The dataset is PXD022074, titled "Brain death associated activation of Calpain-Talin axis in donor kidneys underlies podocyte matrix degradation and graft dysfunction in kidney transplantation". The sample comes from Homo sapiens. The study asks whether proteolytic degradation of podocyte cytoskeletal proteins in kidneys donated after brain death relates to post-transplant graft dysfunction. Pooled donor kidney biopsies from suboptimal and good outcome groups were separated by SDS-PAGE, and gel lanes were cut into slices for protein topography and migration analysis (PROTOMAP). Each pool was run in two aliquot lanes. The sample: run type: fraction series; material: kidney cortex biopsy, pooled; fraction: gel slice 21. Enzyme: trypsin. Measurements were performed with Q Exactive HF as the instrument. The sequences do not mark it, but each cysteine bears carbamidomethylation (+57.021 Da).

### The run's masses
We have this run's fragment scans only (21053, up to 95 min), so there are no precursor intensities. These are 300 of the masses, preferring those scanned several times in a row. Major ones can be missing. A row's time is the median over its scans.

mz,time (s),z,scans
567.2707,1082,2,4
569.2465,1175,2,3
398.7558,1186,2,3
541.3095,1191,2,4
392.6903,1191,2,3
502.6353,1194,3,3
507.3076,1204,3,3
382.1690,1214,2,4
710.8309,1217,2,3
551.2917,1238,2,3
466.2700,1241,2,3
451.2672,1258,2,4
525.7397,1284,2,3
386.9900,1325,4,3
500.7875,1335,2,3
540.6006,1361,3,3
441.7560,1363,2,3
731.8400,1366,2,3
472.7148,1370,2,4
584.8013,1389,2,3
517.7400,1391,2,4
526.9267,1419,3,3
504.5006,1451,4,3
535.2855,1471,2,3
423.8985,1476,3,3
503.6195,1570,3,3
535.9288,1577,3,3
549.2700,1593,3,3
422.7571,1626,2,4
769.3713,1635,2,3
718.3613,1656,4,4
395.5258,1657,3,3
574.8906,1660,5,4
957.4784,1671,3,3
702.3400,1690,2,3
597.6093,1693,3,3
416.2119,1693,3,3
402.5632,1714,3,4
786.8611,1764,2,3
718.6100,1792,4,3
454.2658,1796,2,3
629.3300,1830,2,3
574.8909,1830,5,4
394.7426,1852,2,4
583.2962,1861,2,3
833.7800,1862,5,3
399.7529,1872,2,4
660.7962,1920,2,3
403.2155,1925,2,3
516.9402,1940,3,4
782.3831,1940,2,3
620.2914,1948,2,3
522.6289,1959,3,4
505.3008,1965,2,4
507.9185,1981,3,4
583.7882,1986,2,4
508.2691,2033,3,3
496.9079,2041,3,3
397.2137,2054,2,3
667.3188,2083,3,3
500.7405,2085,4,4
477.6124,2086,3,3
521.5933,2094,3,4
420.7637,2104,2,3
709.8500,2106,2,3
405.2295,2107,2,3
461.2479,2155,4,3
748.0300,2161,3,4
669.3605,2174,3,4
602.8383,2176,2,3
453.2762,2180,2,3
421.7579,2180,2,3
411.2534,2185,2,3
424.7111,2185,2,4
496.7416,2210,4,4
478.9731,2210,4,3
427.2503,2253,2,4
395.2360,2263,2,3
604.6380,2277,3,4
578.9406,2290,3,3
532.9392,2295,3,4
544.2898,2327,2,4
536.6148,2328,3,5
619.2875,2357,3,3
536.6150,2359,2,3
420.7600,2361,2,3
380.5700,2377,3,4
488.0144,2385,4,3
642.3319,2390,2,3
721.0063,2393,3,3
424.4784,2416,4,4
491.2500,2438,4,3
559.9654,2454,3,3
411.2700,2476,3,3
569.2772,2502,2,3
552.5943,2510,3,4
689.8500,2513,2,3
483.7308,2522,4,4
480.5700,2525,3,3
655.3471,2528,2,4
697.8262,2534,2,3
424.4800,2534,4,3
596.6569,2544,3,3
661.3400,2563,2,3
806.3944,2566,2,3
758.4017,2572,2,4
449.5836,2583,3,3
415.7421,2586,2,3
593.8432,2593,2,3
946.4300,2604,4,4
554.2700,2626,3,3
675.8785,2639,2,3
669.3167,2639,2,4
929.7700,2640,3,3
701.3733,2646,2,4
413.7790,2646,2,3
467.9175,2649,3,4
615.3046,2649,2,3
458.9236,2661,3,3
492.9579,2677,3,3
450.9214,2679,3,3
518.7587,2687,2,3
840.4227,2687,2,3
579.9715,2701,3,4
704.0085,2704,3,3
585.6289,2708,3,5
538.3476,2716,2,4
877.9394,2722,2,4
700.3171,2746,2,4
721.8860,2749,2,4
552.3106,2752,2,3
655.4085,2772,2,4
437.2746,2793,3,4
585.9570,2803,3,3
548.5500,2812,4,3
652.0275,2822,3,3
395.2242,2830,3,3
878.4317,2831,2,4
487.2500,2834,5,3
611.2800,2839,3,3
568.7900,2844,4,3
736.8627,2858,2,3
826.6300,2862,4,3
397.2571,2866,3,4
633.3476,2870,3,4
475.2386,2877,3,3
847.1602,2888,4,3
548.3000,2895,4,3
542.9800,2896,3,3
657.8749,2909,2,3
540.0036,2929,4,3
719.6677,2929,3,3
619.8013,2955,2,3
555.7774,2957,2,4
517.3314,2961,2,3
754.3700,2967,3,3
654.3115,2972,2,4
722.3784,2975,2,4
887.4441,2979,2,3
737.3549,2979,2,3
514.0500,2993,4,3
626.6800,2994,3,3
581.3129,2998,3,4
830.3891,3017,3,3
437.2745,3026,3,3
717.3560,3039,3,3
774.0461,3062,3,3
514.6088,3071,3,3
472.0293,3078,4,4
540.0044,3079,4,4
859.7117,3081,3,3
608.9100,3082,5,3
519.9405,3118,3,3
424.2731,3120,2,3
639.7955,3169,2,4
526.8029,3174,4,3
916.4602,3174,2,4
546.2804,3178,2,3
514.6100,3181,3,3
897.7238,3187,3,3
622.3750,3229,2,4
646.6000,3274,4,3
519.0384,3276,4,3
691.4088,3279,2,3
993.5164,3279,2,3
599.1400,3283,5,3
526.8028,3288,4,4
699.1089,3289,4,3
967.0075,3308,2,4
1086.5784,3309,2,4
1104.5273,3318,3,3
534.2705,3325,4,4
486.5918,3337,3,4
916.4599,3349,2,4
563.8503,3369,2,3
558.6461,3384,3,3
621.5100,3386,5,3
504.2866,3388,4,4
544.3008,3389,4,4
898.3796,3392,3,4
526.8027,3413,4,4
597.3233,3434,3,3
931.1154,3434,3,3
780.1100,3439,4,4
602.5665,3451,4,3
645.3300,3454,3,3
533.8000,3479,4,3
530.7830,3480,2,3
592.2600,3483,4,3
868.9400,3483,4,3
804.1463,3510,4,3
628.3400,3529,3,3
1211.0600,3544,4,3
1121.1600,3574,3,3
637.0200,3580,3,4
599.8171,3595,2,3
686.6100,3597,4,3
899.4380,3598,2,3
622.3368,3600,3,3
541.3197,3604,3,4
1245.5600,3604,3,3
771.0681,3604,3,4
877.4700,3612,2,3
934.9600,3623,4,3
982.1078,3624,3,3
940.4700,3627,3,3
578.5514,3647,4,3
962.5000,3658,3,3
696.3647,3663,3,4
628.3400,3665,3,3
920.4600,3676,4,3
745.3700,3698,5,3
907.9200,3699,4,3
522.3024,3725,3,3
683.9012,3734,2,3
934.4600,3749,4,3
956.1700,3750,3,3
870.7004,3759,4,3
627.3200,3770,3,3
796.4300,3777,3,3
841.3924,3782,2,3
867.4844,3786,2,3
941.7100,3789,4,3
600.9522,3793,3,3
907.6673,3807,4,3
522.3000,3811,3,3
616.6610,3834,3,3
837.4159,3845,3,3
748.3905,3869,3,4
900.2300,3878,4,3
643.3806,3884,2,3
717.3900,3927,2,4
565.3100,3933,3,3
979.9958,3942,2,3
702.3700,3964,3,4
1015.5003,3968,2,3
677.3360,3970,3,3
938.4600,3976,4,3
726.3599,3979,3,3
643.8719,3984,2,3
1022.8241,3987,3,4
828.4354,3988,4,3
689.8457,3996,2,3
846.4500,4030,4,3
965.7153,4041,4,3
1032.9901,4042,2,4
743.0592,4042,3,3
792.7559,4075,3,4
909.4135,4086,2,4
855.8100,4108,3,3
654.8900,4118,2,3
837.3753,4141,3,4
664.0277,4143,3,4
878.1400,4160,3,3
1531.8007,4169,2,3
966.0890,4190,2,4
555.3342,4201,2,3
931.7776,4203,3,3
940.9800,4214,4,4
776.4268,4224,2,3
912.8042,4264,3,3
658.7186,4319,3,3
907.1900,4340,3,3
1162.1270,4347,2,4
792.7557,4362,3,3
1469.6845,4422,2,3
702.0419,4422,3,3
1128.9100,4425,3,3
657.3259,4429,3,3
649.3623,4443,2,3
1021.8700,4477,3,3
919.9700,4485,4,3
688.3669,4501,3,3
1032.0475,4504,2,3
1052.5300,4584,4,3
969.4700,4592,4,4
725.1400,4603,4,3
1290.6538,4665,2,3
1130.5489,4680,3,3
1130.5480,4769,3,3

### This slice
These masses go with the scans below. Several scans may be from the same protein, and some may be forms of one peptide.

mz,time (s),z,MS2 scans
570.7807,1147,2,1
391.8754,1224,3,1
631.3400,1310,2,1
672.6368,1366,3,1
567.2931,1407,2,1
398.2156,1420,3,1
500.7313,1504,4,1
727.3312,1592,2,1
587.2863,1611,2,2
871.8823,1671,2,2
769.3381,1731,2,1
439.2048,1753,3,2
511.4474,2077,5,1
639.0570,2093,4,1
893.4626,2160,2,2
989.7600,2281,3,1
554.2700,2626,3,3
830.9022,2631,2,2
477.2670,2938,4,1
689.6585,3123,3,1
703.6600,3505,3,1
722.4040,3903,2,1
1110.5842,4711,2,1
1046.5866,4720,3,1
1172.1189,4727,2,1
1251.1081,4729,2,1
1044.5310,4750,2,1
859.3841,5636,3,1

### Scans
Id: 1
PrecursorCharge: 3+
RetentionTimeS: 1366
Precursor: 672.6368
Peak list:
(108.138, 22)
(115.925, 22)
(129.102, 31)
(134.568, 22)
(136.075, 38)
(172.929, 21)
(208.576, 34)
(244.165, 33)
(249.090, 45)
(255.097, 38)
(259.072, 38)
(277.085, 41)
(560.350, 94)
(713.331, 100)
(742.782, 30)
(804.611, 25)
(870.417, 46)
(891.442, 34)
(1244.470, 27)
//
Shortlist: {"M[Oxidation]ESNLYQDQSEDKREK": 0.90}
Source protein: Small integral membrane protein 24 (SMIM24, O75264)
Peak identities: y11++ = 713.33, y4 = 560.35, y14++ = 870.42, a2 = 249.09, b2 = 277.09, imm(Y) = 136.08, b2-H2O = 259.07, y7 = 891.44, y1-H2O = 129.10

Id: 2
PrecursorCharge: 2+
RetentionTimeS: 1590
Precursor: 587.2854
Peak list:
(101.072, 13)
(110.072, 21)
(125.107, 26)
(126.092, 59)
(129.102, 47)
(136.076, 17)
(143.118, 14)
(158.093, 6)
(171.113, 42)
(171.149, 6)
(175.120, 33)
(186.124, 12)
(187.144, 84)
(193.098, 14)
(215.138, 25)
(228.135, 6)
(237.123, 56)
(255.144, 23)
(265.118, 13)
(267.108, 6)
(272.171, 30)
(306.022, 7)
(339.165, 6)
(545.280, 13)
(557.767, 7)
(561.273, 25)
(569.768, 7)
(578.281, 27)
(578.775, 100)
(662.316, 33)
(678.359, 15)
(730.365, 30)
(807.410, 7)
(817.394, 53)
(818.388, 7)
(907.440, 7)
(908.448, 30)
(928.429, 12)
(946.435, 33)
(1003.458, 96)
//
Shortlist: {"[Acetyl]-KGESGQSWPR": 0.90}
Source protein: Prostaglandin E synthase 3 (PTGES3, Q15185)
Peak identities: precursor-NH3++ = 578.78, y9 = 1003.46, y7 = 817.39, b1 = 171.11, y1 = 175.12, y8 = 946.44, y2 = 272.17, y6 = 730.37, precursor-H2O++ = 578.28, y2-NH3 = 255.14, a1 = 143.12, y4 = 545.28, imm(Q) = 101.07, y8-H2O = 928.43, b2 = 228.14, b3-H2O = 339.17, y1-NH3 = 158.09

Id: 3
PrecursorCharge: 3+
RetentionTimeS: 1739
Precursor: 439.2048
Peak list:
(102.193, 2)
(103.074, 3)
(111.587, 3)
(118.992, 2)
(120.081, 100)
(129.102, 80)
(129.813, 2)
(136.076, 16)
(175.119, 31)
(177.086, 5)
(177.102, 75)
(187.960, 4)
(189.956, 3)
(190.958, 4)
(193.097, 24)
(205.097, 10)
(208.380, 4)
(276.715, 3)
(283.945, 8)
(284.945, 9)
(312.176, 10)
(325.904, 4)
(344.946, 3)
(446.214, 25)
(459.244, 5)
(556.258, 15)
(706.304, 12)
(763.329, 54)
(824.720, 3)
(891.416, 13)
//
Shortlist: {"GFGYKGSCFHR": 0.99}
Source protein: Peptidyl-prolyl cis-trans isomerase A (PPIA, P62937)
Peak identities: imm(F) = 120.08, a2 = 177.10, y6 = 763.33, y1 = 175.12, y7++ = 446.21, imm(Y) = 136.08, y9++ = 556.26, y7 = 891.42, y5 = 706.30, y2 = 312.18, b2 = 205.10, y3 = 459.24

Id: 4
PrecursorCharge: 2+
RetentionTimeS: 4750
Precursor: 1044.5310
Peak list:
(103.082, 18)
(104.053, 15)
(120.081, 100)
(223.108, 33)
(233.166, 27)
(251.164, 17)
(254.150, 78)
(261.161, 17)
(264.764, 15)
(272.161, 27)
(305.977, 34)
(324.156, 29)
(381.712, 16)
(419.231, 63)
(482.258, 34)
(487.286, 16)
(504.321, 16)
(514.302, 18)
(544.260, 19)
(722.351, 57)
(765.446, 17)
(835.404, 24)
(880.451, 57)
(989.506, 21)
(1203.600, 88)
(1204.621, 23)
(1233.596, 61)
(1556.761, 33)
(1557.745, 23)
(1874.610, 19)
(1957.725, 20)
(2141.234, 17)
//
Shortlist: {"GTLFLPPEPGPFPGIVDMFG": 0.90}
Source protein: Acyl-coenzyme A thioesterase 1 (ACOT1, Q86TX2) (or a close relative)
Peak identities: imm(F) = 120.08, b3-H2O = 254.15, b4 = 419.23, y12 = 1233.60, y2 = 223.11, y15 = 1556.76, PPE internal = 324.16, LF-CO internal = 233.17, b3 = 272.16, y8 = 835.40, b5-H2O = 514.30, LF internal = 261.16, imm(M) = 104.05

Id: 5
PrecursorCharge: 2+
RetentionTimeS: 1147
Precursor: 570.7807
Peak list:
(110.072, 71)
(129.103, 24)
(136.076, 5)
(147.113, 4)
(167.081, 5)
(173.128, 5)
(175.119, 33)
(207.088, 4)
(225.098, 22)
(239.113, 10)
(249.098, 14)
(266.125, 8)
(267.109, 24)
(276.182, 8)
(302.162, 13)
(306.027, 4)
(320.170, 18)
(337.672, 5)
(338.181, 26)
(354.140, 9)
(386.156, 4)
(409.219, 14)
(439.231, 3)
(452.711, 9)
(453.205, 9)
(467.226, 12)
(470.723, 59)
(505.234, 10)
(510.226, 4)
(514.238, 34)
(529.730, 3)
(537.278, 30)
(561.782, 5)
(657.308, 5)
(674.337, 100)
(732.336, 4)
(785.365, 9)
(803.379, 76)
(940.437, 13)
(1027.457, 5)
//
Shortlist: {"LSHEHQAYR": 0.99}
Source protein: Bis(5'-nucleosyl)-tetraphosphatase [asymmetrical] (NUDT2, P50583)
Peak identities: y5 = 674.34, b7 = 803.38, imm(H) = 110.07, y7++ = 470.72, y8++ = 514.24, y1 = 175.12, y4 = 537.28, b3 = 338.18, HE internal = 267.11, SH internal = 225.10, b3-H2O = 320.17, HE-H2O internal = 249.10, y3 = 409.22, y7 = 940.44, b4 = 467.23, HE-CO internal = 239.11, y8-H2O++ = 505.23, SHE internal = 354.14, b7-H2O = 785.37, HQ internal = 266.13, imm(Y) = 136.08, y5++ = 337.67, a2 = 173.13, y5-NH3 = 657.31, b6 = 732.34, SH-H2O internal = 207.09, a4 = 439.23

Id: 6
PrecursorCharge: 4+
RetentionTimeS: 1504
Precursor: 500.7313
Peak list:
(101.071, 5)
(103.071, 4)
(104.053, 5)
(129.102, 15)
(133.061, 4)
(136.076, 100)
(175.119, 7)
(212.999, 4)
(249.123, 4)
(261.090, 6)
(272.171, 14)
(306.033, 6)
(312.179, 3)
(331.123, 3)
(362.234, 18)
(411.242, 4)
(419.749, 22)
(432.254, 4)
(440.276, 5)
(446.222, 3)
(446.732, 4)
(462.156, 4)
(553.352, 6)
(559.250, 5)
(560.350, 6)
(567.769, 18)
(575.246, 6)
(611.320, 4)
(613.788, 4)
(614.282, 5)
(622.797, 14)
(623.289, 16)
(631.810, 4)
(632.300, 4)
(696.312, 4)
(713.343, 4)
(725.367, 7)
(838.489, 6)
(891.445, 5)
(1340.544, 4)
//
Relative to scan 1, the neutral mass is about 15.99 Da lighter. The peaks in common include that scan's y4, y7 and y11++. Moved by the same mass: that scan's b2 to 261.09.
Shortlist: {"MESNLYQDQSEDKREK": 0.90}
Source protein: Small integral membrane protein 24 (SMIM24, O75264)
Peak identities: imm(Y) = 136.08, y9++ = 567.77, y10-NH3++ = 623.29, y1-H2O = 129.10, y4-NH3++ = 272.17, y10-H2O++ = 622.80, y4 = 560.35, b5 = 575.25, b2 = 261.09, y9-NH3++ = 559.25, imm(Q) = 101.07, y7 = 891.45, imm(M) = 104.05, y3 = 432.25, y11++ = 713.34, y10++ = 631.81, y7++ = 446.22, ESN internal = 331.12

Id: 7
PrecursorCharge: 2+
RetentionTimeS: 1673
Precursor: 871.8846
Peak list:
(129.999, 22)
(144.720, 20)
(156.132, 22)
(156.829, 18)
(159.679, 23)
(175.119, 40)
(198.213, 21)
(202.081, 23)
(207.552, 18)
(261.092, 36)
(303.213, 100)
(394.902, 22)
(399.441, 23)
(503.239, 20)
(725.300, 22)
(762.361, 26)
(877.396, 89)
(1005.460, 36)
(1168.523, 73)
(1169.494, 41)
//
Compared with scan 6, this peptide measures about 257.14 Da lighter. Shared peaks include that scan's b2. Moved by the same mass, divided by the ion's charge: that scan's y3 to 175.12 (y1 here), y4 to 303.21 (y2 here), y10++ to 503.24 (y8++ here).
Shortlist: {"MESNLYQDQSEDKR": 0.99}
Source protein: Small integral membrane protein 24 (SMIM24, O75264)
Peak identities: y2 = 303.21, y7 = 877.40, y9 = 1168.52, y1 = 175.12, y8 = 1005.46, b2 = 261.09, y6 = 762.36, SN internal = 202.08, y8++ = 503.24

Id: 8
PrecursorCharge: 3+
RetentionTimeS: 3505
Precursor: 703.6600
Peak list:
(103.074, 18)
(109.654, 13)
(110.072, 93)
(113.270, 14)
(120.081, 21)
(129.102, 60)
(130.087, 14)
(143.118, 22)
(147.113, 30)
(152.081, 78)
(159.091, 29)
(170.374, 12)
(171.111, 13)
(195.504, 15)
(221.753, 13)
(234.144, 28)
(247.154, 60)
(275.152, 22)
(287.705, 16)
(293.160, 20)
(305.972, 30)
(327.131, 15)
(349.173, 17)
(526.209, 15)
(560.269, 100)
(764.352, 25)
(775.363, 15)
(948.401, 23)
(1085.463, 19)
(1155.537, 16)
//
Shortlist: {"[Acetyl]-HLNEIDLFHCIDPNDSK": 0.80}
Source protein: Prostaglandin E synthase 3 (PTGES3, Q15185), if the peptide is right
Peak identities: y5 = 560.27, imm(H) = 110.07, a1 = 152.08, y1-H2O = 129.10, y1 = 147.11, y2 = 234.14, b6 = 764.35, y8 = 948.40, b2-H2O = 275.15, imm(F) = 120.08, b2 = 293.16, y9 = 1085.46, y3 = 349.17, b12++ = 775.36, HCID internal = 526.21, DPN internal = 327.13, y1-NH3 = 130.09

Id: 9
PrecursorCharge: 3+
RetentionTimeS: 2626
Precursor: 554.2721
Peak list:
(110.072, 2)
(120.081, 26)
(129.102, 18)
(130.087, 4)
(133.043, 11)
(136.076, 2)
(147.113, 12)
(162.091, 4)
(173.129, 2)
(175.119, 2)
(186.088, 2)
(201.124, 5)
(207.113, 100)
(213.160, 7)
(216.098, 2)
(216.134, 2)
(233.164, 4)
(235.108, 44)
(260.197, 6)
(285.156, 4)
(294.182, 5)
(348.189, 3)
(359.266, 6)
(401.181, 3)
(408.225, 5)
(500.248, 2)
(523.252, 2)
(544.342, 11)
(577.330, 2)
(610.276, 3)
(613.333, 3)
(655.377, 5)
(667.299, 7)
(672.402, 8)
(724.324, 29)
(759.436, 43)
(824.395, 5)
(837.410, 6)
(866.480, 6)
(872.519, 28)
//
Shortlist: {"SKLTFSCLGGSDNFK": 0.99}
Source protein: Prostaglandin E synthase 3 (PTGES3, Q15185)
Peak identities: y7 = 724.32, imm(F) = 120.08, y1-H2O = 129.10, y1 = 147.11, imm(C(cam)) = 133.04, y6 = 667.30, y8 = 837.41, b7 = 824.40, y3 = 408.23, y2 = 294.18, y1-NH3 = 130.09, y5 = 610.28, b2 = 216.13, b5 = 577.33, y4 = 523.25

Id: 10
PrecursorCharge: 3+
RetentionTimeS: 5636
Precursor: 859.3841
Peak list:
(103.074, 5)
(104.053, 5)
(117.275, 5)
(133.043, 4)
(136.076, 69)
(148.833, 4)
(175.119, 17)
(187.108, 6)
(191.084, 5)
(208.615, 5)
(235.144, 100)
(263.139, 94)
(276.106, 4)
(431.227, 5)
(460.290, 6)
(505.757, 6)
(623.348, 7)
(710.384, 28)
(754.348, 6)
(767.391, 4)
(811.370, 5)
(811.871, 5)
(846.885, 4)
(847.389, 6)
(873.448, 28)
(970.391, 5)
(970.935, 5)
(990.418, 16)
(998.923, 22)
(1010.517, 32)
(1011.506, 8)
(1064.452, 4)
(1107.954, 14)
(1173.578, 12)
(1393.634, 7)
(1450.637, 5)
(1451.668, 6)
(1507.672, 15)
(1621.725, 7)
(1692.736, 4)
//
Shortlist: {"YVVSMGSCANGGGYYHYSYSVVR": 0.99}
Source protein: NADH dehydrogenase [ubiquinone] iron-sulfur protein 7, mitochondrial (NDUFS7, O75251)
Peak identities: a2 = 235.14, b2 = 263.14, imm(Y) = 136.08, y8 = 1010.52, y6 = 710.38, y7 = 873.45, y18++ = 998.92, y1 = 175.12, y18-NH3++ = 990.42, y13 = 1507.67, y20++ = 1107.95, y9 = 1173.58, y5 = 623.35, y14 = 1621.73, y11 = 1393.63, y4 = 460.29, y15++ 13C = 847.39, VS internal = 187.11, y8++ = 505.76, y13++ = 754.35, y14++ 13C = 811.87, imm(M) = 104.05, y14++ = 811.37, b4-H2O = 431.23, y19++ = 1064.45, y15++ = 846.89, imm(C(cam)) = 133.04

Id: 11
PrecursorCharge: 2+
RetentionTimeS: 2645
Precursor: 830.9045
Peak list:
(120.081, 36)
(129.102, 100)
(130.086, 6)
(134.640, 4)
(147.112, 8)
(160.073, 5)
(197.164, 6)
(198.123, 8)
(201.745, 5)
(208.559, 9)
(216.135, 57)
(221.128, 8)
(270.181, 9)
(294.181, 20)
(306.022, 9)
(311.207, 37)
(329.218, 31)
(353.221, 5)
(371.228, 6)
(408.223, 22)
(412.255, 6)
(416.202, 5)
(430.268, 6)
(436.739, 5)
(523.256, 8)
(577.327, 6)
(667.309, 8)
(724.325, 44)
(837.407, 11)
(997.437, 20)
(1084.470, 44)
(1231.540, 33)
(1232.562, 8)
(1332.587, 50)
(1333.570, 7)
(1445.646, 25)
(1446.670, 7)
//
Same neutral mass as scan 9, at another charge and at about the same time. The peaks in common include scan 9's b5, y1, y2, y3, y4, y6, y7 and y8.
Shortlist: {"SKLTFSCLGGSDNFK": 0.99}
Source protein: Prostaglandin E synthase 3 (PTGES3, Q15185)
Peak identities: y1-H2O = 129.10, b2 = 216.14, y12 = 1332.59, y10 = 1084.47, y7 = 724.33, b3-H2O = 311.21, imm(F) = 120.08, y11 = 1231.54, b3 = 329.22, y3 = 408.22, y9 = 997.44, y2 = 294.18, y8 = 837.41, y1 = 147.11, y6 = 667.31, y4 = 523.26, b2-H2O = 198.12, b5 = 577.33, y1-NH3 = 130.09, b4-H2O = 412.26, b4 = 430.27

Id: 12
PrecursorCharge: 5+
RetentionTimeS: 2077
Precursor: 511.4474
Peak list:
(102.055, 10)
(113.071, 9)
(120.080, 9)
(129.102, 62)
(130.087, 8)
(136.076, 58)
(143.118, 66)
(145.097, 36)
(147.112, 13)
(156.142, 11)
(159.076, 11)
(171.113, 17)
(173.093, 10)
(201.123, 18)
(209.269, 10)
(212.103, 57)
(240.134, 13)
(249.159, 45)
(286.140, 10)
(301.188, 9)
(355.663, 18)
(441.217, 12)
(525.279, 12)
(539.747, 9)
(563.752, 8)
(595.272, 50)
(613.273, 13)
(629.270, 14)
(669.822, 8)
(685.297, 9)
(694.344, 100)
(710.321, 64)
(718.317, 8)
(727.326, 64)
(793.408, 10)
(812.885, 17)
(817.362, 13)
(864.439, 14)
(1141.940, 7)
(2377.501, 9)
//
Shortlist: {"TAKEGESNLGLDLEEKEPGDHER": 0.90}
Source protein: Small integral membrane protein 24 (SMIM24, O75264)
Peak identities: y6 = 710.32, y12++ = 727.33, a2 = 145.10, y6++ = 355.66, y5 = 613.27, b8 = 817.36, y3 = 441.22, b2 = 173.09, imm(E) = 102.06, GLD internal = 286.14, b3 = 301.19, y9-H2O++ = 539.75, y12-H2O++ = 718.32, y11++ = 669.82

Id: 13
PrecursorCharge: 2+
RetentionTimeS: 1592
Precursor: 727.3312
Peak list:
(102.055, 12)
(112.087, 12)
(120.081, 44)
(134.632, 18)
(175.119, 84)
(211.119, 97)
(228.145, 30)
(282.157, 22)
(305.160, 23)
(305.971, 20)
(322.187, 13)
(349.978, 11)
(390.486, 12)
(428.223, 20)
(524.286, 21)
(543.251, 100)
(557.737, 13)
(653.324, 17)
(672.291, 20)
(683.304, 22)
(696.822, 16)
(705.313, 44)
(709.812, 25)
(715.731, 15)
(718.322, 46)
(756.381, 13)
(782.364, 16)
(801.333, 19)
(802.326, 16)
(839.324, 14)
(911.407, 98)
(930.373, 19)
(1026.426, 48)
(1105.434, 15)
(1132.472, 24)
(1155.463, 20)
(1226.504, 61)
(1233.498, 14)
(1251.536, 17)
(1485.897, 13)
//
Shortlist: {"ARAEDEEETTFR": 0.99}
Source protein: Small integral membrane protein 24 (SMIM24, O75264)
Peak identities: b5 = 543.25, y7 = 911.41, b2-NH3 = 211.12, y1 = 175.12, y10 = 1226.50, y8 = 1026.43, precursor-H2O++ = 718.32, imm(F) = 120.08, b2 = 228.15, b10 = 1132.47, y2-NH3 = 305.16, y11-NH3++ = 683.30, b3-NH3 = 282.16, y4 = 524.29, b6 = 672.29, y9 = 1155.46, b4 = 428.22, b7 = 801.33, b8 = 930.37, y5 = 653.32, y6 = 782.36, y2 = 322.19, b10-H2O++ = 557.74, imm(E) = 102.06, imm(R-NH3) = 112.09

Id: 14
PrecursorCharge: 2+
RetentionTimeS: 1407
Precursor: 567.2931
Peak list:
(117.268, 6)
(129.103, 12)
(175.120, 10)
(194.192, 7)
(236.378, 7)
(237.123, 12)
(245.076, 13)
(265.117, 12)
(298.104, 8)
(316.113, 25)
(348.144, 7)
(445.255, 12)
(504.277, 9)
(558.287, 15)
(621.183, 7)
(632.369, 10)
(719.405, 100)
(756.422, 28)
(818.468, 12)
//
Shortlist: {"EDAVSKEVTR": 0.99}
Source protein: Translocon-associated protein subunit gamma (SSR3, Q9UNL2)
Peak identities: y6 = 719.41, b3 = 316.11, precursor-H2O++ = 558.29, b2 = 245.08, y8++ = 445.26, y7 = 818.47, y1 = 175.12, y5 = 632.37, y4 = 504.28, b3-H2O = 298.10

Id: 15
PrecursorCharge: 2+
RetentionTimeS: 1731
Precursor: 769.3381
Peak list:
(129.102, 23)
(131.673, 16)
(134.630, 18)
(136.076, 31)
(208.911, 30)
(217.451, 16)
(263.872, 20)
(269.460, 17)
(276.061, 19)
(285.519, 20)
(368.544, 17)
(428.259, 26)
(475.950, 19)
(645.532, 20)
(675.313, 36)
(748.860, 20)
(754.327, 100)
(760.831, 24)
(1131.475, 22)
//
Shortlist: no peptide assigned

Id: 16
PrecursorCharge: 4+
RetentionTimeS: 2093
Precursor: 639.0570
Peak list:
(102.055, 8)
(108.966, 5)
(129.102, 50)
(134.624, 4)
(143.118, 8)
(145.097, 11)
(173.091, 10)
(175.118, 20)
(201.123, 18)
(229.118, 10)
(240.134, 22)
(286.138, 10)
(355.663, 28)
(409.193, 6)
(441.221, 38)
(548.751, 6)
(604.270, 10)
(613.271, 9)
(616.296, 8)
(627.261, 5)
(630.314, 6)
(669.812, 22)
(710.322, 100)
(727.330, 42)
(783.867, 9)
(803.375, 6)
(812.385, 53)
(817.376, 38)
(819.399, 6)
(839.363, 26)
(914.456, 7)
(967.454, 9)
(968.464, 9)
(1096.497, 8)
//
The same neutral mass as scan 12, at another charge and at about the same time. Shared peaks include scan 12's b2, b8, y3, y5, y6, y6++, y11++ and y12++.
Shortlist: {"TAKEGESNLGLDLEEKEPGDHER": 0.99}
Source protein: Small integral membrane protein 24 (SMIM24, O75264)
Peak identities: y6 = 710.32, y14++ = 812.39, y12++ = 727.33, y3 = 441.22, b8 = 817.38, y6++ = 355.66, y7 = 839.36, y11++ = 669.81, y1 = 175.12, LD-CO internal = 201.12, a2 = 145.10, b2 = 173.09, GLD internal = 286.14, y10-H2O++ = 604.27, LD internal = 229.12, y5 = 613.27, y8 13C = 968.46, y13++ = 783.87, y8 = 967.45, y9 = 1096.50, imm(E) = 102.06, b6 = 616.30, b8++ = 409.19, y14-H2O++ = 803.38, y9++ = 548.75

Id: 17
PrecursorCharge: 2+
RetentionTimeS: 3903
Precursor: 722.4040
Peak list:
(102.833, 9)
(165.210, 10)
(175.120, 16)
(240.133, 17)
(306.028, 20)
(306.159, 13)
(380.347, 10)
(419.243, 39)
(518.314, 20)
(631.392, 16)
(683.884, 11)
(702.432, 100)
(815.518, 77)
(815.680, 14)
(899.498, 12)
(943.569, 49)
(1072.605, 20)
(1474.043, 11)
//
Shortlist: {"GSLNEQIALVLMR": 0.99}
Source protein: Acyl-CoA-binding domain-containing protein 5 (ACBD5, Q5T8D3)
Peak identities: y6 = 702.43, y7 = 815.52, y8 = 943.57, y3 = 419.24, y4 = 518.31, y9 = 1072.61, b3-H2O = 240.13, y5 = 631.39, y1 = 175.12, y2 = 306.16

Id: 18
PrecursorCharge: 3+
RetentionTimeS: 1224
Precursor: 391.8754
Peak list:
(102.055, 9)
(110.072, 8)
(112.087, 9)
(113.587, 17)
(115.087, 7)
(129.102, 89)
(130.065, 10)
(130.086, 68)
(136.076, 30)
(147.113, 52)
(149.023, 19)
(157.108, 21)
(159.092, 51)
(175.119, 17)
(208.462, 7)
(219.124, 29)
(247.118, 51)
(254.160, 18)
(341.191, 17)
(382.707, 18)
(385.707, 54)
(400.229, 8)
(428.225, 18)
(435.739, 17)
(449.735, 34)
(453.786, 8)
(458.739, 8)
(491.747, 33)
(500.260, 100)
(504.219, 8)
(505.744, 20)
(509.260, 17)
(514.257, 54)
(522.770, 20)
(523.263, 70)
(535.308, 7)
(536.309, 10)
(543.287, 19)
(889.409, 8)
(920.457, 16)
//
Shortlist: {"RPSSWRQEK": 0.99}
Source protein: Peptidyl-prolyl cis-trans isomerase NIMA-interacting 1 (PIN1, Q13526)
Peak identities: y1-H2O = 129.10, y1-NH3 = 130.09, b6++ = 385.71, b8++ = 514.26, y1 = 147.11, imm(W) = 159.09, b7++ = 449.74, b8-NH3++ = 505.74, y4-NH3 = 543.29, b4 = 428.23, b2 = 254.16, b3 = 341.19, y8++ = 509.26, y7 = 920.46, imm(E) = 102.06, imm(R-NH3) = 112.09, a4 = 400.23

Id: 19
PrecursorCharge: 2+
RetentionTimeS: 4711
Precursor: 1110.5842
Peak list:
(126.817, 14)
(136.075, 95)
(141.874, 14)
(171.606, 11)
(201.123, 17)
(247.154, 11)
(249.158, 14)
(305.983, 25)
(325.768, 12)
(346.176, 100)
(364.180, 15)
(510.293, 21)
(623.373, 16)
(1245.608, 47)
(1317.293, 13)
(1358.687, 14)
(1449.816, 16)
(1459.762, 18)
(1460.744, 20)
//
Shortlist: {"VTYINGLTLGWDTYLSYLK": 0.90}
Source protein: Mpv17-like protein 2 (MPV17L2, Q567V2)
Peak identities: b3-H2O = 346.18, imm(Y) = 136.08, y10 = 1245.61, y4 = 510.29, y12 = 1459.76, b2 = 201.12, y5 = 623.37, b3 = 364.18, y11 = 1358.69

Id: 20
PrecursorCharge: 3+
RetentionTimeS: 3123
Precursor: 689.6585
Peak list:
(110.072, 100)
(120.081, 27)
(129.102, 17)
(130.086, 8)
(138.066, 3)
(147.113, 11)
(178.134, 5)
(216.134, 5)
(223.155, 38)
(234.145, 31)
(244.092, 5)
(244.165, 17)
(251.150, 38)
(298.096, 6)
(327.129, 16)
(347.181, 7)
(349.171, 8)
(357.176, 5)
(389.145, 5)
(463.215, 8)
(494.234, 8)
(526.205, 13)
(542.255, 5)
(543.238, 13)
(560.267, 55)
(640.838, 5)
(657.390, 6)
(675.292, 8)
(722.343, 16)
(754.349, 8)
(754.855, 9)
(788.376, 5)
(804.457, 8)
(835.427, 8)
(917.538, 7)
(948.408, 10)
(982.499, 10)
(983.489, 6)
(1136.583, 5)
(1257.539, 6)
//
Shortlist: {"HLNEIDLFHCIDPNDSK": 0.99}
Source protein: Prostaglandin E synthase 3 (PTGES3, Q15185)
Peak identities: imm(H) = 110.07, y5 = 560.27, a2 = 223.16, b2 = 251.15, y2 = 234.15, imm(F) = 120.08, y1-H2O = 129.10, DPN internal = 327.13, b6 = 722.34, y9++ = 543.24, HCID internal = 526.21, y1 = 147.11, b8 = 982.50, y8 = 948.41, b12++ 13C = 754.86, b7 = 835.43, y4 = 463.22, y3 = 349.17, y1-NH3 = 130.09, b4 = 494.23, y6 = 675.29, b12++ = 754.35, b3-H2O = 347.18, HC internal = 298.10, y5-H2O = 542.26, y2-H2O = 216.13, NE internal = 244.09, y7 = 788.38, CID internal = 389.15, LNE internal = 357.18

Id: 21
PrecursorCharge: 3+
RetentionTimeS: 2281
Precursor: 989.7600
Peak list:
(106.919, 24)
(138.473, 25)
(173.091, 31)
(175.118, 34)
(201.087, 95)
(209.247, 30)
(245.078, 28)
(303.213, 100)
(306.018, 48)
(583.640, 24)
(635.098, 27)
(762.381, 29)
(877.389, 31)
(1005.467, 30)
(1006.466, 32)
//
Shortlist: {"AEDEEETTFRM[Oxidation]ESNLYQDQSEDKR isolated at M+1": 0.85}
Source protein: Small integral membrane protein 24 (SMIM24, O75264)
Peak identities: y2 = 303.21, b2 = 201.09, y1 = 175.12, y8 13C = 1006.47, y7 = 877.39, a2 = 173.09, y8 = 1005.47, y6 = 762.38, ED internal = 245.08

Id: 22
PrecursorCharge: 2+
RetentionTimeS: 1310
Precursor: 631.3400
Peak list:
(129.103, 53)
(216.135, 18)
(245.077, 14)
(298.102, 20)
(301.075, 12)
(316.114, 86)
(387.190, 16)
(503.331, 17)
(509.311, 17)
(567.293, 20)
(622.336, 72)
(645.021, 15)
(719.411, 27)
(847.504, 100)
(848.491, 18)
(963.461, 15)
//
Relative to scan 14, the neutral mass is about 128.09 Da heavier. Shared peaks include that scan's b2 and b3. Shifted by that mass, divided by the ion's charge: scan 14's y6 to 847.50 (y7 here), y8++ to 509.31 (y9++ here).
Shortlist: {"EDAVSKEVTRK": 0.90}
Source protein: Translocon-associated protein subunit gamma (SSR3, Q9UNL2)
Peak identities: y7 = 847.50, b3 = 316.11, precursor-H2O++ = 622.34, y1-H2O = 129.10, b3-H2O = 298.10, SK internal = 216.14, y4 = 503.33, y9++ = 509.31, b2 = 245.08

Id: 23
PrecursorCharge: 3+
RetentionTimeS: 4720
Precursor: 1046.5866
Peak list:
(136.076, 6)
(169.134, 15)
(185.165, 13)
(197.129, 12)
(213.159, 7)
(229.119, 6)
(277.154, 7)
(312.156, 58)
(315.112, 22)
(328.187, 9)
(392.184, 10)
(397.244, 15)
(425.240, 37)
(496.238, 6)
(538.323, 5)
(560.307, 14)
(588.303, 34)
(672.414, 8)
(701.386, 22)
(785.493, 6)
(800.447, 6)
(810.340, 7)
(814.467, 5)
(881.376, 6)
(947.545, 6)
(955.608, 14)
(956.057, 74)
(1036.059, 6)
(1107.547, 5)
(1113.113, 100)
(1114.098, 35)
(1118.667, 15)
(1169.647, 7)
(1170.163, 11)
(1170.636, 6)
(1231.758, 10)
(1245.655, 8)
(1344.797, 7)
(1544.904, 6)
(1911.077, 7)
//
Shortlist: {"IVPVDIYIPGCPPTAEALLYGILQLQRK": 0.90}
Source protein: NADH dehydrogenase [ubiquinone] iron-sulfur protein 7, mitochondrial (NDUFS7, O75251)
Peak identities: y20++ = 1113.11, y17++ = 956.06, PVD internal = 312.16, PVDI internal = 425.24, PVDIY internal = 588.30, PVDIYI internal = 701.39, PGC internal = 315.11, y9 = 1118.67, VP-CO internal = 169.13, y8 = 955.61, a2 = 185.17, VP internal = 197.13, y10 = 1231.76, DIY internal = 392.18, VDI internal = 328.19, y5 = 672.41, b2 = 213.16, y17 = 1911.08, IY internal = 277.15, y21++ = 1169.65, y13 = 1544.90, y18++ = 1036.06, y6 = 785.49, b7 = 800.45, DI internal = 229.12, imm(Y) = 136.08, y17-NH3++ = 947.55, PPTAE internal = 496.24

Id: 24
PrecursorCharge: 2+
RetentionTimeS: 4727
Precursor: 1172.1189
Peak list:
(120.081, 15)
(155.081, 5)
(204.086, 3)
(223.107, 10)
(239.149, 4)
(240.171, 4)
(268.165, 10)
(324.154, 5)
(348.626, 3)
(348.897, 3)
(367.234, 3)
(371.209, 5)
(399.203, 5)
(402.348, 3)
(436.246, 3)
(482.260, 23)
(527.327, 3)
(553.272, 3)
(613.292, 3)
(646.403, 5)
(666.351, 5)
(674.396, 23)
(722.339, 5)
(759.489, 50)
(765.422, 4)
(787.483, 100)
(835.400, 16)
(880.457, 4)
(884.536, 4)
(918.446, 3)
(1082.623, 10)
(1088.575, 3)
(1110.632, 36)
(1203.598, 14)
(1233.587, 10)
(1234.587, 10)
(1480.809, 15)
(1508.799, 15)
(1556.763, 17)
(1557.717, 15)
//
Against scan 4, this peptide measures about 255.18 Da heavier. Shared peaks include scan 4's y2, y8, y12 and y15. Shifted by that mass: scan 4's b3 to 527.33 (b5 here), b4 to 674.40 (b6 here).
Shortlist: {"VRGTLFLPPEPGPFPGIVDMFG": 0.90}
Source protein: Acyl-coenzyme A thioesterase 1 (ACOT1, Q86TX2) (or a close relative)
Peak identities: b7 = 787.48, a7 = 759.49, b10 = 1110.63, PGIVD internal = 482.26, b6 = 674.40, y15 = 1556.76, y8 = 835.40, imm(F) = 120.08, b14 = 1508.80, y2 = 223.11, PGI internal = 268.17, y12 13C = 1234.59, y12 = 1233.59, a6 = 646.40, PPE internal = 324.15, PGPF internal = 399.20, PG internal = 155.08, b2-NH3 = 239.15, b8 = 884.54, b5 = 527.33, PGIV internal = 367.23, PGPFPG internal = 553.27

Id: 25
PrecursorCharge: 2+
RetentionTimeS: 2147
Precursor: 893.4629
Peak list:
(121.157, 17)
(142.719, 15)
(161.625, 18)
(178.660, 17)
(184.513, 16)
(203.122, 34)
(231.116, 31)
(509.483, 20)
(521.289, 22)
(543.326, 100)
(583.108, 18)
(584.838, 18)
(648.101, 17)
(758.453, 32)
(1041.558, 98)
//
Shortlist: {"VMLGETNPADSKPGTIR": 0.90}
Source protein: Nucleoside diphosphate kinase B (NME2, P22392) (or a close relative)
Peak identities: y5 = 543.33, a2 = 203.12, y7 = 758.45, b2 = 231.12, y10++ = 521.29

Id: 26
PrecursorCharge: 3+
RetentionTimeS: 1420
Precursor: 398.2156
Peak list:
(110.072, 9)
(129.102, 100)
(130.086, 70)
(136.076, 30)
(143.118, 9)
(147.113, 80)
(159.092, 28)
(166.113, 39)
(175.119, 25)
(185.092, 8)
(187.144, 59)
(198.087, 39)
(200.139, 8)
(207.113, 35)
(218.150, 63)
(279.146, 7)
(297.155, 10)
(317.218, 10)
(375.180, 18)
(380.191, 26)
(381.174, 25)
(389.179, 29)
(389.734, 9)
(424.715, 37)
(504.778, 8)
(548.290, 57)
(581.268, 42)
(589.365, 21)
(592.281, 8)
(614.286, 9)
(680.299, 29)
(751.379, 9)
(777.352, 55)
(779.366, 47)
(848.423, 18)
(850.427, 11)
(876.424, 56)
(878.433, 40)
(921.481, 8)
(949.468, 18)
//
Shortlist: {"PSSRGEYVVAK": 0.99}
Source protein: NADH dehydrogenase [ubiquinone] iron-sulfur protein 7, mitochondrial (NDUFS7, O75251)
Peak identities: y1-H2O = 129.10, y1 = 147.11, y1-NH3 = 130.09, y2 = 218.15, y10++ = 548.29, b8 = 876.42, b7 = 777.35, imm(Y) = 136.08, b7++ = 389.18, a8 = 848.42, y3 = 317.22, b6 = 614.29, b2 = 185.09, y2-H2O = 200.14, y9++ = 504.78

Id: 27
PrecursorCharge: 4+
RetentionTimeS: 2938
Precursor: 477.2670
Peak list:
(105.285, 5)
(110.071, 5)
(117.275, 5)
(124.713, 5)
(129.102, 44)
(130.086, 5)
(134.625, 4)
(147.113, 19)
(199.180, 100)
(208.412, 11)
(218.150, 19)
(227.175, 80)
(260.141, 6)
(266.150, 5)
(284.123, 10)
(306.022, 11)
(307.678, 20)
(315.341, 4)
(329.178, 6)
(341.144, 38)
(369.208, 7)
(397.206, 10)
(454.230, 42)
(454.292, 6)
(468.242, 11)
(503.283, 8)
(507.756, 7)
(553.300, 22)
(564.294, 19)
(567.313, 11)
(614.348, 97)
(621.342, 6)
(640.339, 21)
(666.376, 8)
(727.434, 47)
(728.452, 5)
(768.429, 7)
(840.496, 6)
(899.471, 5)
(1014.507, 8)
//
Shortlist: {"IPDQLVILDMKHGVEAK": 0.99}
Source protein: Transmembrane emp24 domain-containing protein 10 (TMED10, P49755)
Peak identities: y1-H2O = 129.10, b4 = 454.23, PDQ internal = 341.14, PDQLV internal = 553.30, y6 = 640.34, y10++ = 564.29, y1 = 147.11, y2 = 218.15, b5 = 567.31, y5 = 503.28, b6 = 666.38, y9 = 1014.51, y9++ = 507.76, y7 = 768.43, y3-H2O = 329.18, y8 = 899.47, y1-NH3 = 130.09, imm(H) = 110.07

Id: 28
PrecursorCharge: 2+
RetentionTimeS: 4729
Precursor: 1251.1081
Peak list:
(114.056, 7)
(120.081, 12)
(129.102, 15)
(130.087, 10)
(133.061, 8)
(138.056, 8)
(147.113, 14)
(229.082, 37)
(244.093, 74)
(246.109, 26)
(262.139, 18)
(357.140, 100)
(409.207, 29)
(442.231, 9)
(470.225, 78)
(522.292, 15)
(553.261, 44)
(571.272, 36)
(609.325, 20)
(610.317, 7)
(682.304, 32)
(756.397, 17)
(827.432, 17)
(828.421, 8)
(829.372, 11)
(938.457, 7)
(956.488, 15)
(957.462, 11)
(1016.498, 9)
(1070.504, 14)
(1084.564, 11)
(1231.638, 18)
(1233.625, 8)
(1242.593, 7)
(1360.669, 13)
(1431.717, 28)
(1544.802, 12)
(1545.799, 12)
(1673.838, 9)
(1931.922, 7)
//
Shortlist: {"[Acetyl]-ADQLTEEQIAEFKEAFSLFDK": 0.99}
Source protein: Calmodulin-1 (CALM1, P0DP23)
Peak identities: b3 = 357.14, b4 = 470.23, DQ internal = 244.09, b5-H2O = 553.26, b2 = 229.08, b5 = 571.27, b6-H2O = 682.30, y3 = 409.21, y12 = 1431.72, y5 = 609.33, y2 = 262.14, y10 = 1231.64, y6 = 756.40, y7 = 827.43, y4 = 522.29, y1-H2O = 129.10, y1 = 147.11, b9 = 1070.50, y11 = 1360.67, imm(F) = 120.08, y13 13C = 1545.80, y13 = 1544.80, y9 = 1084.56, y16-NH3++ = 957.46, y1-NH3 = 130.09, a4 = 442.23, y17++ = 1016.50, y14-NH3++ = 828.42, precursor-NH3++ = 1242.59, y8-H2O = 938.46, b1 = 114.06

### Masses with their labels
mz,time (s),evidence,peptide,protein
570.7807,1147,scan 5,LSHEHQAYR,NUDT2
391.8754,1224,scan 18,RPSSWRQEK,PIN1
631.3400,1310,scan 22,EDAVSKEVTRK,SSR3
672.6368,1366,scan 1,M[Oxidation]ESNLYQDQSEDKREK,SMIM24
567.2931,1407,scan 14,EDAVSKEVTR,SSR3
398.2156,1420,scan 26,PSSRGEYVVAK,NDUFS7
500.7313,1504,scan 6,MESNLYQDQSEDKREK,SMIM24
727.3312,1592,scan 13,ARAEDEEETTFR,SMIM24
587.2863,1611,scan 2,[Acetyl]-KGESGQSWPR,PTGES3
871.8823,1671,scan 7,MESNLYQDQSEDKR,SMIM24
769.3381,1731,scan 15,unlabelled,-
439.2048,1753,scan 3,GFGYKGSCFHR,PPIA
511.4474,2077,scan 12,TAKEGESNLGLDLEEKEPGDHER,SMIM24
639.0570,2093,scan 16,TAKEGESNLGLDLEEKEPGDHER,SMIM24
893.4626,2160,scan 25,VMLGETNPADSKPGTIR,NME2 (or a close relative)
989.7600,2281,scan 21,AEDEEETTFRM[Oxidation]ESNLYQDQSEDKR isolated at M+1,SMIM24
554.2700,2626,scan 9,SKLTFSCLGGSDNFK,PTGES3
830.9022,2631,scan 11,SKLTFSCLGGSDNFK,PTGES3
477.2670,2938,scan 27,IPDQLVILDMKHGVEAK,TMED10
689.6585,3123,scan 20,HLNEIDLFHCIDPNDSK,PTGES3
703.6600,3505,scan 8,[Acetyl]-HLNEIDLFHCIDPNDSK (uncertain),"PTGES3, if the peptide is right"
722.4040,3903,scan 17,GSLNEQIALVLMR,ACBD5
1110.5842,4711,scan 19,VTYINGLTLGWDTYLSYLK,MPV17L2
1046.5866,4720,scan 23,IVPVDIYIPGCPPTAEALLYGILQLQRK,NDUFS7
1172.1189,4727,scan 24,VRGTLFLPPEPGPFPGIVDMFG,ACOT1 (or a close relative)
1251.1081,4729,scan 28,[Acetyl]-ADQLTEEQIAEFKEAFSLFDK,CALM1
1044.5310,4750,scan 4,GTLFLPPEPGPFPGIVDMFG,ACOT1 (or a close relative)
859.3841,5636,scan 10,YVVSMGSCANGGGYYHYSYSVVR,NDUFS7

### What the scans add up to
- Scans 1, 6, 7, 12, 13, 16 and 21: 5 peptides of Small integral membrane protein 24 (SMIM24, O75264). These scans cover residues 59-86 and 102-124 of its 130 residues.
- Scans 2, 9, 11 and 20: 3 peptides of Prostaglandin E synthase 3 (PTGES3, Q15185). These scans cover residues 34-65 and 79-88 of its 160 residues. Scan 8 may belong here too.
- Scans 4 and 24: 2 peptides of Acyl-coenzyme A thioesterase 1 (ACOT1, Q86TX2). These scans cover residues 144-165 of its 421 residues. Each could also come from a close relative.
- Scans 10, 23 and 26: 3 peptides of NADH dehydrogenase [ubiquinone] iron-sulfur protein 7, mitochondrial (NDUFS7, O75251). These scans cover residues 56-66, 146-168 and 173-200 of its 213 residues.
- Scans 14 and 22: 2 peptides of Translocon-associated protein subunit gamma (SSR3, Q9UNL2). These scans cover residues 93-103 of its 185 residues.